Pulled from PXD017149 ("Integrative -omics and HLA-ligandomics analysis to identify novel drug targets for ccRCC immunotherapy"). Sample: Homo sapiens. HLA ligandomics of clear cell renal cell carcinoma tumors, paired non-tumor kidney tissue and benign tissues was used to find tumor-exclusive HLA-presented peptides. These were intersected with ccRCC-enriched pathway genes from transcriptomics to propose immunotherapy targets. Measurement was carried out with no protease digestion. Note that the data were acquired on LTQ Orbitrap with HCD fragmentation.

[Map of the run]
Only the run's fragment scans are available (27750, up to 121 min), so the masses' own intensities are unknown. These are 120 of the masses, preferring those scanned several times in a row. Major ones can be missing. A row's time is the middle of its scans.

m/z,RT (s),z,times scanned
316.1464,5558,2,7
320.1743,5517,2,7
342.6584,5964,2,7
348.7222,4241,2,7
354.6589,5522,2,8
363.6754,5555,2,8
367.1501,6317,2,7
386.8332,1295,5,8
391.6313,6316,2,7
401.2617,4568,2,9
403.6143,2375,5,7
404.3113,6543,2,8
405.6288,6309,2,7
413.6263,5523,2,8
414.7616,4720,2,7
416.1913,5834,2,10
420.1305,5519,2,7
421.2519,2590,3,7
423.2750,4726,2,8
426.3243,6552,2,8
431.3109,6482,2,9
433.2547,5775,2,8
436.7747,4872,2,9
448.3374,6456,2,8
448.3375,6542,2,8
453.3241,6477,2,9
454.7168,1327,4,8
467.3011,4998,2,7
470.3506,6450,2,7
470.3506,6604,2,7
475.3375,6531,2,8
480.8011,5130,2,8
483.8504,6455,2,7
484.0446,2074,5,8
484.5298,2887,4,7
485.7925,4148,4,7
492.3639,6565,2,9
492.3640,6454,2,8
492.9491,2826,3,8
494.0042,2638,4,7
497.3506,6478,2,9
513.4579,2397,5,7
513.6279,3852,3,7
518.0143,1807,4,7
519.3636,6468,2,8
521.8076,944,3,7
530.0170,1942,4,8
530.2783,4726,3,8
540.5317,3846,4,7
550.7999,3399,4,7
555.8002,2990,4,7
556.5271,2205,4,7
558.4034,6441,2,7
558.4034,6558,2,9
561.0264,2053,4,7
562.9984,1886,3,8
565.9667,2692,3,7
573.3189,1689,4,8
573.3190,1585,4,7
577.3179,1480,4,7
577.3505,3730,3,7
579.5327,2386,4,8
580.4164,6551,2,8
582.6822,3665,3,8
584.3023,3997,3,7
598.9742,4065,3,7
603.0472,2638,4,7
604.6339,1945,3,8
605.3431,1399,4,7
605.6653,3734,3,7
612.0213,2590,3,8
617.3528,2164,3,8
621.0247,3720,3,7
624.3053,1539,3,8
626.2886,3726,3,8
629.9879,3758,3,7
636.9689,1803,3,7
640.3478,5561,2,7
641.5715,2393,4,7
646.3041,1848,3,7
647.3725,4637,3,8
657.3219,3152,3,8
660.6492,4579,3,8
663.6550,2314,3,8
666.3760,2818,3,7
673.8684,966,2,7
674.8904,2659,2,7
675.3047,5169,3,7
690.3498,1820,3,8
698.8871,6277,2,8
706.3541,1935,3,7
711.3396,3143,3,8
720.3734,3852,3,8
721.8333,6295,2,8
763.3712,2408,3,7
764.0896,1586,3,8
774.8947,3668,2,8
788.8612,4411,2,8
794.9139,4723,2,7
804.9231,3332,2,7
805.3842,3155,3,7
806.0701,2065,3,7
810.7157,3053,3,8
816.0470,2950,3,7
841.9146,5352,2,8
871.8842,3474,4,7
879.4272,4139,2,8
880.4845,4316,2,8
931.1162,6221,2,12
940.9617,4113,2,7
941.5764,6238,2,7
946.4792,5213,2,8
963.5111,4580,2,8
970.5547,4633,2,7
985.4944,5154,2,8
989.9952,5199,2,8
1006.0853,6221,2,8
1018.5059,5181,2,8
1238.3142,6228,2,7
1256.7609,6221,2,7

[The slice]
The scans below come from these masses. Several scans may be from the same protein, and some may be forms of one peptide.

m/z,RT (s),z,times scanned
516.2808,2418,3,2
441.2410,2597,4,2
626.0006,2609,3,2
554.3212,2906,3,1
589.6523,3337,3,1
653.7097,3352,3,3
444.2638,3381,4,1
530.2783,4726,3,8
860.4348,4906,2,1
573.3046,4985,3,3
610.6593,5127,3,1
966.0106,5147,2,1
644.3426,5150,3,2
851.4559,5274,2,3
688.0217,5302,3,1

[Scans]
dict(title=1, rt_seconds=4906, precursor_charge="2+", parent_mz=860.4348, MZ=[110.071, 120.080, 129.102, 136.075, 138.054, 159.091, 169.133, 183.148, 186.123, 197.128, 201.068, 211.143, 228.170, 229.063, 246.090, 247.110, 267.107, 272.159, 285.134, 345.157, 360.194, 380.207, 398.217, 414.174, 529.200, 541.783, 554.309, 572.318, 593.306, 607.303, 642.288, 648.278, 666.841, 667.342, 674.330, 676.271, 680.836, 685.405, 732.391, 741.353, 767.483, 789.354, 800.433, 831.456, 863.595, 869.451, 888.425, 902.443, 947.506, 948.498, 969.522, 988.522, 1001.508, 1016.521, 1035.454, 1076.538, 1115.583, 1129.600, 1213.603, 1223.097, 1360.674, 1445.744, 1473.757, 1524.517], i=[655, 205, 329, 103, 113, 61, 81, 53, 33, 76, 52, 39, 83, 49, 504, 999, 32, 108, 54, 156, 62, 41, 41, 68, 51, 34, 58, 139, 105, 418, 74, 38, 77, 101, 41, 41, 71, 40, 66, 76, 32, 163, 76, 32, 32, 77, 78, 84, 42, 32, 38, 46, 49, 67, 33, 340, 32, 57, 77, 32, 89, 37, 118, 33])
Fragment annotation: 247.110 = y2; 110.071 = H immonium; 246.090 = b2; 607.303 = b10++; 1076.538 = b9; 120.080 = F immonium; 345.157 = b3; 572.318 = b5; 1473.757 = b12; 1360.674 = b11; 228.170 = internal-VK; 1213.603 = b10; 800.433 = b7; 680.836 = b11++; 414.174 = internal-FEH; 360.194 = y3; 554.309 = b5-H2O; 285.134 = internal-HF; 183.148 = internal-LP-CO; 529.200 = internal-DFEH; 229.063 = b2-NH3; 947.506 = b8; 398.217 = internal-HFL; 685.405 = b6; 211.143 = internal-LP; 1035.454 = y8; 267.107 = internal-EH
Likeliest peptide: MNVKVLDFEHFLPM, probability 0.99
From: Myosin light polypeptide 6 (MYL6, P60660)

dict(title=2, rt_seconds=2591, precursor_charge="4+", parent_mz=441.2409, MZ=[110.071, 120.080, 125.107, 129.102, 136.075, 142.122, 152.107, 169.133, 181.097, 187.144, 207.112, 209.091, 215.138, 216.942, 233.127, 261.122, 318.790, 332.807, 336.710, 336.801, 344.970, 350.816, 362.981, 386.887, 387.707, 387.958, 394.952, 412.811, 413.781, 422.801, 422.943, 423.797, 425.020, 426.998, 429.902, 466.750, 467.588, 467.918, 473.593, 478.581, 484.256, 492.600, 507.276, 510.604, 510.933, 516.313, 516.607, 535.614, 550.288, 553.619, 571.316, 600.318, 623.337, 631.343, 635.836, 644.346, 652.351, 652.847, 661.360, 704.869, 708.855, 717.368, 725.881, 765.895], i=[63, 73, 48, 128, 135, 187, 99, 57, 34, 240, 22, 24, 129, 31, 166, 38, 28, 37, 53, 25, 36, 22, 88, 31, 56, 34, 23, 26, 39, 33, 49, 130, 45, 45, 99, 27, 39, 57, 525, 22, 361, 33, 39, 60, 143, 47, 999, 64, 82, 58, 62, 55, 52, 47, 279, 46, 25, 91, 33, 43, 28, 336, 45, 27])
Fragment annotation: 516.607 = y12+++; 484.256 = y11+++; 717.368 = y11-NH3++; 635.836 = y10-NH3++; 187.144 = a2; 233.127 = internal-PY-CO; 136.075 = Y immonium; 215.138 = b2; 429.902 = y10+++; 550.288 = y13+++; 387.707 = y12++++; 600.318 = y9-NH3++; 336.710 = y5++; 516.313 = y4; 644.346 = y10++; 725.881 = y11++; 261.122 = internal-PY; 387.958 = y12++++ M+1; 466.750 = y7++; 765.895 = y12-NH3++
Likeliest peptide: LTPYAQRMERVLRE, probability 0.99
From: Apolipoprotein A-IV (APOA4, P06727)

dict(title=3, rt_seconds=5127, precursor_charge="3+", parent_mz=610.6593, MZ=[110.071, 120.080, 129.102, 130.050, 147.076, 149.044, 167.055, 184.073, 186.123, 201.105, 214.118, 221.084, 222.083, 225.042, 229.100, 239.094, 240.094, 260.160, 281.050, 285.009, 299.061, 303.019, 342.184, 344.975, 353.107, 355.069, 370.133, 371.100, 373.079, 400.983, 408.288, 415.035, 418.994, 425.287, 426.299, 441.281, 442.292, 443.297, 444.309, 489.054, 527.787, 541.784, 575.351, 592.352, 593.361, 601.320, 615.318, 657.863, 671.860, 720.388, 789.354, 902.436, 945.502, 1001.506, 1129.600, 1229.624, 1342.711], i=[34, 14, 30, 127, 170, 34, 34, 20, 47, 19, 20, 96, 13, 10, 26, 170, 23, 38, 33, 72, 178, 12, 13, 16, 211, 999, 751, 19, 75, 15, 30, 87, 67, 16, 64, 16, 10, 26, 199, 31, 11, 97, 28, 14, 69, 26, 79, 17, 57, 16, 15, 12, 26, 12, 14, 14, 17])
Fragment annotation: 147.076 = y1; 130.050 = y1-NH3; 541.784 = b9++; 615.318 = b10++; 671.860 = b11++; 186.123 = a2; 260.160 = y2; 110.071 = H immonium; 945.502 = b8; 214.118 = b2; 1342.711 = b11; 441.281 = b4; 720.388 = b12++; 1229.624 = b10; 120.080 = F immonium
Likeliest peptide: NVKVLDFEHFLPMLQ, probability 0.99
From: Myosin light polypeptide 6 (MYL6, P60660)

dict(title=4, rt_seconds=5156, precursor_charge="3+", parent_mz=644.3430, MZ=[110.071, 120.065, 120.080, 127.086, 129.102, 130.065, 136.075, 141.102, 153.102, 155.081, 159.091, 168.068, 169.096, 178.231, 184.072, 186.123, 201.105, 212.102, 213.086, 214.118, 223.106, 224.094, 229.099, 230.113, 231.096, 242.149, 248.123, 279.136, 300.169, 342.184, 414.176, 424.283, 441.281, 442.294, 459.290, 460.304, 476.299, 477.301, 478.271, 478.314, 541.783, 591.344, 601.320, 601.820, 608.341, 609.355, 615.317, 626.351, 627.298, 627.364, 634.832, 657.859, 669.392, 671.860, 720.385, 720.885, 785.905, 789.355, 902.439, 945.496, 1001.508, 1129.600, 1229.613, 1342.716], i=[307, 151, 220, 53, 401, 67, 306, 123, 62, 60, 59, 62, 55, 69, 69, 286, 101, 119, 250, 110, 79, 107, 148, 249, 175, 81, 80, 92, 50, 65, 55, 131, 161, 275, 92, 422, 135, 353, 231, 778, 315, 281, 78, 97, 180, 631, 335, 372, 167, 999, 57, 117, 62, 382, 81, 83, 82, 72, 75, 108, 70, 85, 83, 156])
Relative to scan 3, this peptide measures about 101.05 Da heavier. Shared peaks include that scan's b2, b4, b8, b9++, b10++, b11, b11++ and b12++. Moved by the same mass: that scan's y1 to 248.123 (y2 here).
Fragment annotation: 671.860 = b11++; 615.317 = b10++; 541.783 = b9++; 110.071 = H immonium; 186.123 = a2; 230.113 = y2-H2O; 120.080 = F immonium; 231.096 = y2-NH3; 441.281 = b4; 1342.716 = b11; 120.065 = y1; 214.118 = b2; 945.496 = b8; 720.885 = b12++ M+1; 785.905 = b13++; 720.385 = b12++; 248.123 = y2; 342.184 = internal-LPM; 669.392 = b6; 414.176 = internal-FEH
Likeliest peptide: NVKVLDFEHFLPMLQT, probability 0.99
From: Myosin light polypeptide 6 (MYL6, P60660)

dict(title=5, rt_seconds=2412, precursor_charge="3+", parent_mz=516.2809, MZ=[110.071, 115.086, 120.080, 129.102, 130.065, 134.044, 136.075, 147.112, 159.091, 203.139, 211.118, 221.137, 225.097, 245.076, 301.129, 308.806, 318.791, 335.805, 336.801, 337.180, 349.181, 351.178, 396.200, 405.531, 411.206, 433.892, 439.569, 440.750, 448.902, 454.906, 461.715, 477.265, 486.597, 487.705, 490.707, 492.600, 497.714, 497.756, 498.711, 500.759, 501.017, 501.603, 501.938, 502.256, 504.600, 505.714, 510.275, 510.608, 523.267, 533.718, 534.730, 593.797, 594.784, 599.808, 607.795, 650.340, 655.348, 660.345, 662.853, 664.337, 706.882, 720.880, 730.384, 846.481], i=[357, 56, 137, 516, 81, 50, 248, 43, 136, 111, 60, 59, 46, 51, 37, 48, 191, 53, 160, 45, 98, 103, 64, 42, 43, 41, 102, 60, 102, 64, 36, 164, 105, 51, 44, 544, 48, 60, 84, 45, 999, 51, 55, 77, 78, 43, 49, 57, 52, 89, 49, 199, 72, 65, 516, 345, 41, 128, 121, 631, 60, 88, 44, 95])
Fragment annotation: 664.337 = b11-NH3++; 492.600 = y12+++; 607.795 = b10-NH3++; 159.091 = W immonium; 660.345 = y11++; 203.139 = y2; 351.178 = b6++; 846.481 = y7; 720.880 = b12-NH3++; 211.118 = b2-NH3; 221.137 = b4++; 510.608 = p-NH3+++; 523.267 = b9++; 510.275 = p-H2O+++
Likeliest peptide: ARGRMESTRWLLA, probability 0.90
From: Glutathione S-transferase A1 (GSTA1, P08263)

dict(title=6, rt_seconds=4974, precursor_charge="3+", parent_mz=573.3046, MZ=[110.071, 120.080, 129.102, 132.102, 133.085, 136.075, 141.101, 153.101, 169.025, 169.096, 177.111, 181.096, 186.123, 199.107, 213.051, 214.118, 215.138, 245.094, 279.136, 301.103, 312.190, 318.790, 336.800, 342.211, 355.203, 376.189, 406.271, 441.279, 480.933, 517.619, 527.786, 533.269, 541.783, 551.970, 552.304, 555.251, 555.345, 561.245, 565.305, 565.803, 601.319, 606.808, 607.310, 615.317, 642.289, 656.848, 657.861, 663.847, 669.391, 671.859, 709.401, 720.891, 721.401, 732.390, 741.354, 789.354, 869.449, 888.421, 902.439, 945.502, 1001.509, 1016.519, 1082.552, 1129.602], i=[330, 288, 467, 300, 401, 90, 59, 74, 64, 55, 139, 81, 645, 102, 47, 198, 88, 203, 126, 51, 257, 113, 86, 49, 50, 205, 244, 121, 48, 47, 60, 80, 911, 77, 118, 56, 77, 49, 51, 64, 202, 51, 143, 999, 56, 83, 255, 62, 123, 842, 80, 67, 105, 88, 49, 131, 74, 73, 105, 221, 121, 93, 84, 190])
Against scan 3, this peptide measures about 112.06 Da lighter. Recurring here: that scan's b2, b4, b8, b9++, b10++ and b11++.
Fragment annotation: 615.317 = b10++; 541.783 = b9++; 671.859 = b11++; 186.123 = a2; 110.071 = H immonium; 132.102 = y1; 120.080 = F immonium; 312.190 = y3-CH4SO; 945.502 = b8; 376.189 = y3; 245.094 = internal-PM(ox); 214.118 = b2; 279.136 = y2; 669.391 = b6; 441.279 = b4; 552.304 = p-CH4SO+++ M+1; 902.439 = y7; 215.138 = y2-CH4SO; 1082.552 = b9; 709.401 = y6-CH4SO; 533.269 = b9-NH3++; 551.970 = p-CH4SO+++; 606.808 = b10-NH3++; 561.245 = internal-FEHF; 342.211 = b3
Likeliest peptide: NVKVLDFEHFLPM(ox)L, probability 0.99
From: Myosin light polypeptide 6 (MYL6, P60660)

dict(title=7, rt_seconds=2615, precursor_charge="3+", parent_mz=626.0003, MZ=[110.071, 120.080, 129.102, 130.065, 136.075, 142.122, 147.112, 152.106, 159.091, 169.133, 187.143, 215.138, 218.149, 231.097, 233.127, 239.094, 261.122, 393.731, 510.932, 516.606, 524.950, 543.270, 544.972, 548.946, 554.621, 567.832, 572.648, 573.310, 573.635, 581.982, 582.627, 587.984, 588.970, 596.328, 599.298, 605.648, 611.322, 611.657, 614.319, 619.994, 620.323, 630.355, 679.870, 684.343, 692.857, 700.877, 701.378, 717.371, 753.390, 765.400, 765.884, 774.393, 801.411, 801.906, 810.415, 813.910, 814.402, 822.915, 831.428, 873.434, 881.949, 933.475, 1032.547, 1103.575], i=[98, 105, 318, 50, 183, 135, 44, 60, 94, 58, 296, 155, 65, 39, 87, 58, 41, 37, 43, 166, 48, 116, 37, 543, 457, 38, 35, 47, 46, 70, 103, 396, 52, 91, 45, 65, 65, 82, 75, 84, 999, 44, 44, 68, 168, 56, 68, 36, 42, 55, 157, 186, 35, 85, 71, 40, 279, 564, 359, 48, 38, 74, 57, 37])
Against scan 2, the neutral mass is about 114.04 Da heavier. The peaks in common include that scan's b2. Shifted by that mass, divided by the ion's charge: that scan's y4 to 630.355 (y5 here), y5++ to 393.731 (y6++ here), y12+++ to 554.621 (y13+++ here).
Fragment annotation: 620.323 = p-NH3+++; 822.915 = y13-NH3++; 554.621 = y13+++; 831.428 = y13++; 187.143 = a2; 774.393 = y12-NH3++; 136.075 = Y immonium; 692.857 = y11-NH3++; 215.138 = b2; 619.994 = p-H2O+++; 873.434 = y14-NH3++; 630.355 = y5; 881.949 = y14++; 393.731 = y6++
Likeliest peptide: LTPYAQRMERVLREN, probability 0.90
From: Apolipoprotein A-IV (APOA4, P06727)

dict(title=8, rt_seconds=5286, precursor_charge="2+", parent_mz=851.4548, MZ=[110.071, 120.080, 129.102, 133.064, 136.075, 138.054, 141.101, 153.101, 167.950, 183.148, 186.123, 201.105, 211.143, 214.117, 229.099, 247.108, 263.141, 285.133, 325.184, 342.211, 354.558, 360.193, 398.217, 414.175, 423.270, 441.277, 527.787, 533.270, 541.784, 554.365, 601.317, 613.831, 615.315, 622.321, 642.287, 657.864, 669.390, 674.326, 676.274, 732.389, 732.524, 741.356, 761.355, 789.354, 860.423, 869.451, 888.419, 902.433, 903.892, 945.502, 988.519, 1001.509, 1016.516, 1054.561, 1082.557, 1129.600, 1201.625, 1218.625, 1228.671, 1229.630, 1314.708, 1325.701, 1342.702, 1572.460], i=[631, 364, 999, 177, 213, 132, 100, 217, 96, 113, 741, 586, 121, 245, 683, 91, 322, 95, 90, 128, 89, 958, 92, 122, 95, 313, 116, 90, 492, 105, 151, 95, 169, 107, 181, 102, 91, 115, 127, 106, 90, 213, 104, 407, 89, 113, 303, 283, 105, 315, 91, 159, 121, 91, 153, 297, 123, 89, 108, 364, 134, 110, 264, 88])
Compared with scan 6, the neutral mass is about 16.00 Da lighter. Shared peaks include that scan's b2, b3, b4, b6, b8, b9, b9++ and b10++. Shifted by that mass: scan 6's y2 to 263.141, y3 to 360.193.
Fragment annotation: 360.193 = y3; 186.123 = a2; 229.099 = internal-PM; 110.071 = H immonium; 201.105 = internal-PM-CO; 541.784 = b9++; 120.080 = F immonium; 1229.630 = b10; 263.141 = y2; 945.502 = b8; 441.277 = b4; 1342.702 = b11; 214.117 = b2; 615.315 = b10++; 1082.557 = b9; 1314.708 = a11; 342.211 = b3; 1201.625 = a10; 414.175 = internal-FEH; 211.143 = internal-LP; 183.148 = internal-LP-CO; 1325.701 = b11-NH3; 554.365 = b5; 285.133 = internal-HF; 423.270 = b4-H2O; 398.217 = internal-HFL; 1054.561 = a9; 669.390 = b6; 325.184 = b3-NH3; 533.270 = b9-NH3++
Likeliest peptide: NVKVLDFEHFLPML, probability 0.99
From: Myosin light polypeptide 6 (MYL6, P60660)

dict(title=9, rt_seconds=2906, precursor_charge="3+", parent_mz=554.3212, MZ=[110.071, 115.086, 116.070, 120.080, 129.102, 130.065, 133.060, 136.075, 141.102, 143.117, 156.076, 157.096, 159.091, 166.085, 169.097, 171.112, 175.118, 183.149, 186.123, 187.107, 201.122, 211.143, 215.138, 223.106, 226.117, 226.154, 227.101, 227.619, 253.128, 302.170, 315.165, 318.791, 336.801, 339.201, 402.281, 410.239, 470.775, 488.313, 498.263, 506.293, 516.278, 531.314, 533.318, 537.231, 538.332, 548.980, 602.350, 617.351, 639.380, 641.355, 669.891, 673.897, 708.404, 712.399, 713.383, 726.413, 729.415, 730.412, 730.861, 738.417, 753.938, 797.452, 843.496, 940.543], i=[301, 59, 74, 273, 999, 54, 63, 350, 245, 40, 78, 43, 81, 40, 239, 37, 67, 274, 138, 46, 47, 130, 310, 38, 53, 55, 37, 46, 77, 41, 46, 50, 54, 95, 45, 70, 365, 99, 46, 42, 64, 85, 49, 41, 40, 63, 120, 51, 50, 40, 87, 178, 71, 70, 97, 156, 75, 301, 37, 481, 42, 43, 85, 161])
Fragment annotation: 738.417 = y12++; 110.071 = H immonium; 169.097 = b2-NH3; 673.897 = y11++; 186.123 = b2; 488.313 = y8++; 156.076 = y1; 253.128 = y2; 729.415 = y12-H2O++; 410.239 = b4-H2O; 617.351 = y10++; 315.165 = b3
Likeliest peptide: GKELEELRARLLPH, probability 0.90
From: Apolipoprotein A-IV (APOA4, P06727)

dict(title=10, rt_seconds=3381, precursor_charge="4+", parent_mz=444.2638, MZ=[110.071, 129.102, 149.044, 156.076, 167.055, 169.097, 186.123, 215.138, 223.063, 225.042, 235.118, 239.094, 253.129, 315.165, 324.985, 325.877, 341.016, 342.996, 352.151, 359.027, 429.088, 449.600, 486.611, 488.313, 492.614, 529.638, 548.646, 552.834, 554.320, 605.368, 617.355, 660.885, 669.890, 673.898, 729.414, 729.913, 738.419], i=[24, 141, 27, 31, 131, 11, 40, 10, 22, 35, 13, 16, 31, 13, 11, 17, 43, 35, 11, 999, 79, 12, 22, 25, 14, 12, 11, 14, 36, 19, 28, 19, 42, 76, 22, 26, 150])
Relative to scan 9, the neutral mass is about 113.08 Da heavier. The peaks in common include scan 9's y1, y2, y8++, y10++, y11++ and y12++.
Fragment annotation: 738.419 = y12++; 673.898 = y11++; 554.320 = y14+++; 156.076 = y1; 253.129 = y2; 617.355 = y10++; 729.913 = y12-H2O++ M+1; 488.313 = y8++; 110.071 = H immonium; 729.414 = y12-H2O++; 325.877 = y8+++; 552.834 = y9++; 492.614 = y12+++; 235.118 = y2-H2O; 315.165 = internal-GKE; 449.600 = y11+++
Likeliest peptide: IGKELEELRARLLPH, probability 0.99
From: Apolipoprotein A-IV (APOA4, P06727)

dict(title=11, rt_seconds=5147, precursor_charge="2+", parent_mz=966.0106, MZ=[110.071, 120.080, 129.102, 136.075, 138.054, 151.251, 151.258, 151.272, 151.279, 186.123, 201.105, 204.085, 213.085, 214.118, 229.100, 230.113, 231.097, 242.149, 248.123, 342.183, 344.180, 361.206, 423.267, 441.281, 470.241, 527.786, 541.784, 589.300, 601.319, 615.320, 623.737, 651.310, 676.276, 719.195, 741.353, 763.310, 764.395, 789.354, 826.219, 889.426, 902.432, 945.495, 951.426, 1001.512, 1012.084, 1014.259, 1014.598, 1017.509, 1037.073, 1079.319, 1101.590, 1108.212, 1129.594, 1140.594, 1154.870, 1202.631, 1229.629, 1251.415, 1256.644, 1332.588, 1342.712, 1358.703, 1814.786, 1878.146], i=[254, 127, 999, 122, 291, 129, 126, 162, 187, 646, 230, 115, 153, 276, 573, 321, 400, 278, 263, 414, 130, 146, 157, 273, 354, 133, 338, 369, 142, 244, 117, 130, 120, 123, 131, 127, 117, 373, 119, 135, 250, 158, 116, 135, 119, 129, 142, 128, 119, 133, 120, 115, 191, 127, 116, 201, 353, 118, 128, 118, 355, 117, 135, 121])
The same neutral mass as scan 4, in a different charge state and at about the same time. The peaks in common include scan 4's b2, b4, b8, b9++, b10++, b11 and y2.
Fragment annotation: 186.123 = a2; 342.183 = internal-LPM; 231.097 = y2-NH3; 589.300 = y5; 1342.712 = b11; 470.241 = internal-PMLQ; 1229.629 = b10; 541.784 = b9++; 230.113 = y2-H2O; 214.118 = b2; 441.281 = b4; 248.123 = y2; 110.071 = H immonium; 615.320 = b10++; 945.495 = b8; 423.267 = b4-H2O; 361.206 = y3; 344.180 = y3-NH3; 120.080 = F immonium
Likeliest peptide: NVKVLDFEHFLPMLQT, probability 0.99
From: Myosin light polypeptide 6 (MYL6, P60660)

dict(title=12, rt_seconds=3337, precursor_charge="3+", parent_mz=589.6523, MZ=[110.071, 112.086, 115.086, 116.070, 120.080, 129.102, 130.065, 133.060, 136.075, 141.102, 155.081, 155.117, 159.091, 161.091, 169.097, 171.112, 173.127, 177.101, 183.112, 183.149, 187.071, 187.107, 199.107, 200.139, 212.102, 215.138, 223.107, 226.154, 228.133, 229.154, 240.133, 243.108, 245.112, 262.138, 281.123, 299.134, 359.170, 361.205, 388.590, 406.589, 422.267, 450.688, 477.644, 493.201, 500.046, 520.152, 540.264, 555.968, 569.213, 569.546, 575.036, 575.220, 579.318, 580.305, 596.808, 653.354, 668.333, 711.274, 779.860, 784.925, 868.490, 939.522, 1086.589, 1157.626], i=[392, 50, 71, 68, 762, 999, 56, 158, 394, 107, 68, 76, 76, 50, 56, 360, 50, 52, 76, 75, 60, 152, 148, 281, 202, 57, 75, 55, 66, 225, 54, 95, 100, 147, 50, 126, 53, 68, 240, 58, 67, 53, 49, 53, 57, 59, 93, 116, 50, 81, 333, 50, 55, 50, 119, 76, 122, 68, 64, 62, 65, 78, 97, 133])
Fragment annotation: 120.080 = F immonium; 110.071 = H immonium; 171.112 = a2; 199.107 = b2; 262.138 = y2; 1157.626 = y11; 299.134 = internal-PNS; 555.968 = y16+++; 245.112 = y2-NH3; 1086.589 = y10; 939.522 = y9; 361.205 = y3; 868.490 = y8; 784.925 = y15++; 579.318 = y11++; 281.123 = internal-PNS-H2O; 580.305 = internal-PPNSIA
Likeliest peptide: TPPNSIAFASGHLLVKD, probability 0.90
From: Na(+)/dicarboxylate cotransporter 3 (SLC13A3, Q8WWT9)

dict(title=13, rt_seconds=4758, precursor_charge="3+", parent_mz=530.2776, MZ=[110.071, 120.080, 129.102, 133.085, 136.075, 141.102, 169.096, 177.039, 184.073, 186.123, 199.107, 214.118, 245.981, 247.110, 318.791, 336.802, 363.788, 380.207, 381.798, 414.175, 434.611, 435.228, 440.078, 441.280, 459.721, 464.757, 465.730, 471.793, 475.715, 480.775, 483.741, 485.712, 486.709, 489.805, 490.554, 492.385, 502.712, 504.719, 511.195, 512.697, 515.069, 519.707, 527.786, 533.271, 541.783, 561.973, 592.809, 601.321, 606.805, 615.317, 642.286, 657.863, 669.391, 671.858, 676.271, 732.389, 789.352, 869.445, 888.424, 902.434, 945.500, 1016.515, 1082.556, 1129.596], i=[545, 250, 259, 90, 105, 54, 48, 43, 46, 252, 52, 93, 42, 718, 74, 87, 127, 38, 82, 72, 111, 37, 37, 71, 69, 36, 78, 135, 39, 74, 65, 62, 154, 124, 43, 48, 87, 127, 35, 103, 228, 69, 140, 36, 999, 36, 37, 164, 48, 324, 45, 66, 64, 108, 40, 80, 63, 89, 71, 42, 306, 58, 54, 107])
Against scan 8, this peptide measures about 113.08 Da lighter. The peaks in common include scan 8's b2, b4, b6, b8, b9, b9++ and b10++. Shifted by that mass: scan 8's y3 to 247.110 (y2 here).
Fragment annotation: 541.783 = b9++; 247.110 = y2; 110.071 = H immonium; 615.317 = b10++; 945.500 = b8; 186.123 = a2; 120.080 = F immonium; 671.858 = b11++; 214.118 = b2; 414.175 = internal-FEH; 441.280 = b4; 669.391 = b6; 1082.556 = b9; 606.805 = b10-NH3++; 533.271 = b9-NH3++
Likeliest peptide: NVKVLDFEHFLPM, probability 0.99
From: Myosin light polypeptide 6 (MYL6, P60660)

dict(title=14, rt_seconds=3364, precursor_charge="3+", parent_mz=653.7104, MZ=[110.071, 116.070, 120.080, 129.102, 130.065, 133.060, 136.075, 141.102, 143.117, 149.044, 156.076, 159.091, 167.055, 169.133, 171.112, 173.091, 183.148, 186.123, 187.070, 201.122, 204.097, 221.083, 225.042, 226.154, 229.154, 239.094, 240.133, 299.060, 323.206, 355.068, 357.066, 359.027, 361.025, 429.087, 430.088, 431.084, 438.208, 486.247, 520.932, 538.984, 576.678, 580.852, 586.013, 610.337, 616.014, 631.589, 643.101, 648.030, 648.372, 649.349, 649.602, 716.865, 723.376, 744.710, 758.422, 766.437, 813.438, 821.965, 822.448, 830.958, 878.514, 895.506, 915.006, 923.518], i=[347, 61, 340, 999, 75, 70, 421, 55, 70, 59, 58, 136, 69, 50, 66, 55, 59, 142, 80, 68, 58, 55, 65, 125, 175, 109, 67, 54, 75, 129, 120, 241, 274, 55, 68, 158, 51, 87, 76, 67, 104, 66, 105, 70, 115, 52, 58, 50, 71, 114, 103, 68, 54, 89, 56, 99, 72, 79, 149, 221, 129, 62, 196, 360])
Against scan 10, this peptide measures about 185.08 Da heavier. Shifted by that mass, divided by the ion's charge: that scan's y2 to 438.208 (y4 here), y8++ to 580.852 (y10++ here), y11++ to 766.437 (y13++ here), y12++ to 830.958 (y14++ here), y14+++ to 616.014 (y16+++ here).
Fragment annotation: 923.518 = y16++; 110.071 = H immonium; 830.958 = y14++; 915.006 = y16-NH3++; 822.448 = y14-NH3++; 878.514 = b15++; 616.014 = y16+++; 766.437 = y13++; 187.070 = y2-NH3; 648.372 = b11++; 133.060 = y1; 143.117 = a2; 171.112 = b2; 580.852 = y10++; 204.097 = y2; 141.102 = b3-H2O++; 438.208 = y4; 648.030 = p-NH3+++
Likeliest peptide: IGKELEELRARLLPHAN, probability 0.99
From: Apolipoprotein A-IV (APOA4, P06727)

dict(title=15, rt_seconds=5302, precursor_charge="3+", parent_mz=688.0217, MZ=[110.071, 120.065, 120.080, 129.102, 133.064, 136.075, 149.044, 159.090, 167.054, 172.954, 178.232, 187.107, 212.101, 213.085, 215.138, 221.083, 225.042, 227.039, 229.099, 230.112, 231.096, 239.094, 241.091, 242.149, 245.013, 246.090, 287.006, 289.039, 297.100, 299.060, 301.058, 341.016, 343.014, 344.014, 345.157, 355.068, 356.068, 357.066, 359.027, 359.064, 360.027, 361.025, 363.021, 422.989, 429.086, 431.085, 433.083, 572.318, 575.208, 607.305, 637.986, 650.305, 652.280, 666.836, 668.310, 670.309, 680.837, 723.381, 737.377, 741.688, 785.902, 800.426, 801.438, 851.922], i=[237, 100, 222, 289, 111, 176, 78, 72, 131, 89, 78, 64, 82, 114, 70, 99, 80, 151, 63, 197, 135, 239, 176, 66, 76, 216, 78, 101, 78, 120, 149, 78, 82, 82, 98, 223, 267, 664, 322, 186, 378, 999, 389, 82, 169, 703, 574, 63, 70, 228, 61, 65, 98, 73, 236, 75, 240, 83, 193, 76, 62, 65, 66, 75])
Against scan 4, the neutral mass is about 131.04 Da heavier. Shared peaks include that scan's y1. Shifted by that mass, divided by the ion's charge: that scan's b2 to 345.157 (b3 here), b4 to 572.318 (b5 here), b6 to 800.426 (b7 here), b9++ to 607.305 (b10++ here), b10++ to 680.837 (b11++ here).
Fragment annotation: 680.837 = b11++; 110.071 = H immonium; 607.305 = b10++; 120.080 = F immonium; 246.090 = b2; 230.112 = y2-H2O; 737.377 = b12++; 231.096 = y2-NH3; 120.065 = y1; 345.157 = b3; 800.426 = b7; 572.318 = b5; 785.902 = b13++
Likeliest peptide: MNVKVLDFEHFLPMLQT, probability 0.99
From: Myosin light polypeptide 6 (MYL6, P60660)

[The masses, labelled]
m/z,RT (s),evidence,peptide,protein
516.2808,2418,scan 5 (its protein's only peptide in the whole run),ARGRMESTRWLLA,GSTA1 (rests on one peptide)
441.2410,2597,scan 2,LTPYAQRMERVLRE,APOA4
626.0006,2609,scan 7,LTPYAQRMERVLREN,APOA4
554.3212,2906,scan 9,GKELEELRARLLPH,APOA4
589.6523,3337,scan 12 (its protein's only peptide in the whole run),TPPNSIAFASGHLLVKD,SLC13A3 (rests on one peptide)
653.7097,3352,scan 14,IGKELEELRARLLPHAN,APOA4
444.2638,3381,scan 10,IGKELEELRARLLPH,APOA4
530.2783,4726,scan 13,NVKVLDFEHFLPM,MYL6
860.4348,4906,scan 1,MNVKVLDFEHFLPM,MYL6
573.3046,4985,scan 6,NVKVLDFEHFLPM(ox)L,MYL6
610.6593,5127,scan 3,NVKVLDFEHFLPMLQ,MYL6
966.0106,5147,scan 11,NVKVLDFEHFLPMLQT,MYL6
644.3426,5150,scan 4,NVKVLDFEHFLPMLQT,MYL6
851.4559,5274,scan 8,NVKVLDFEHFLPML,MYL6
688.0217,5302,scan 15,MNVKVLDFEHFLPMLQT,MYL6

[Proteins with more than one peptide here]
- Scans 1, 3, 4, 6, 8, 11, 13 and 15: 6 peptides of Myosin light polypeptide 6 (MYL6, P60660). These scans cover residues 60-76 of its 151 residues.
- Scans 2, 7, 9, 10 and 14: 5 peptides of Apolipoprotein A-IV (APOA4, P06727). These scans cover residues 102-118 and 157-171 of its 396 residues.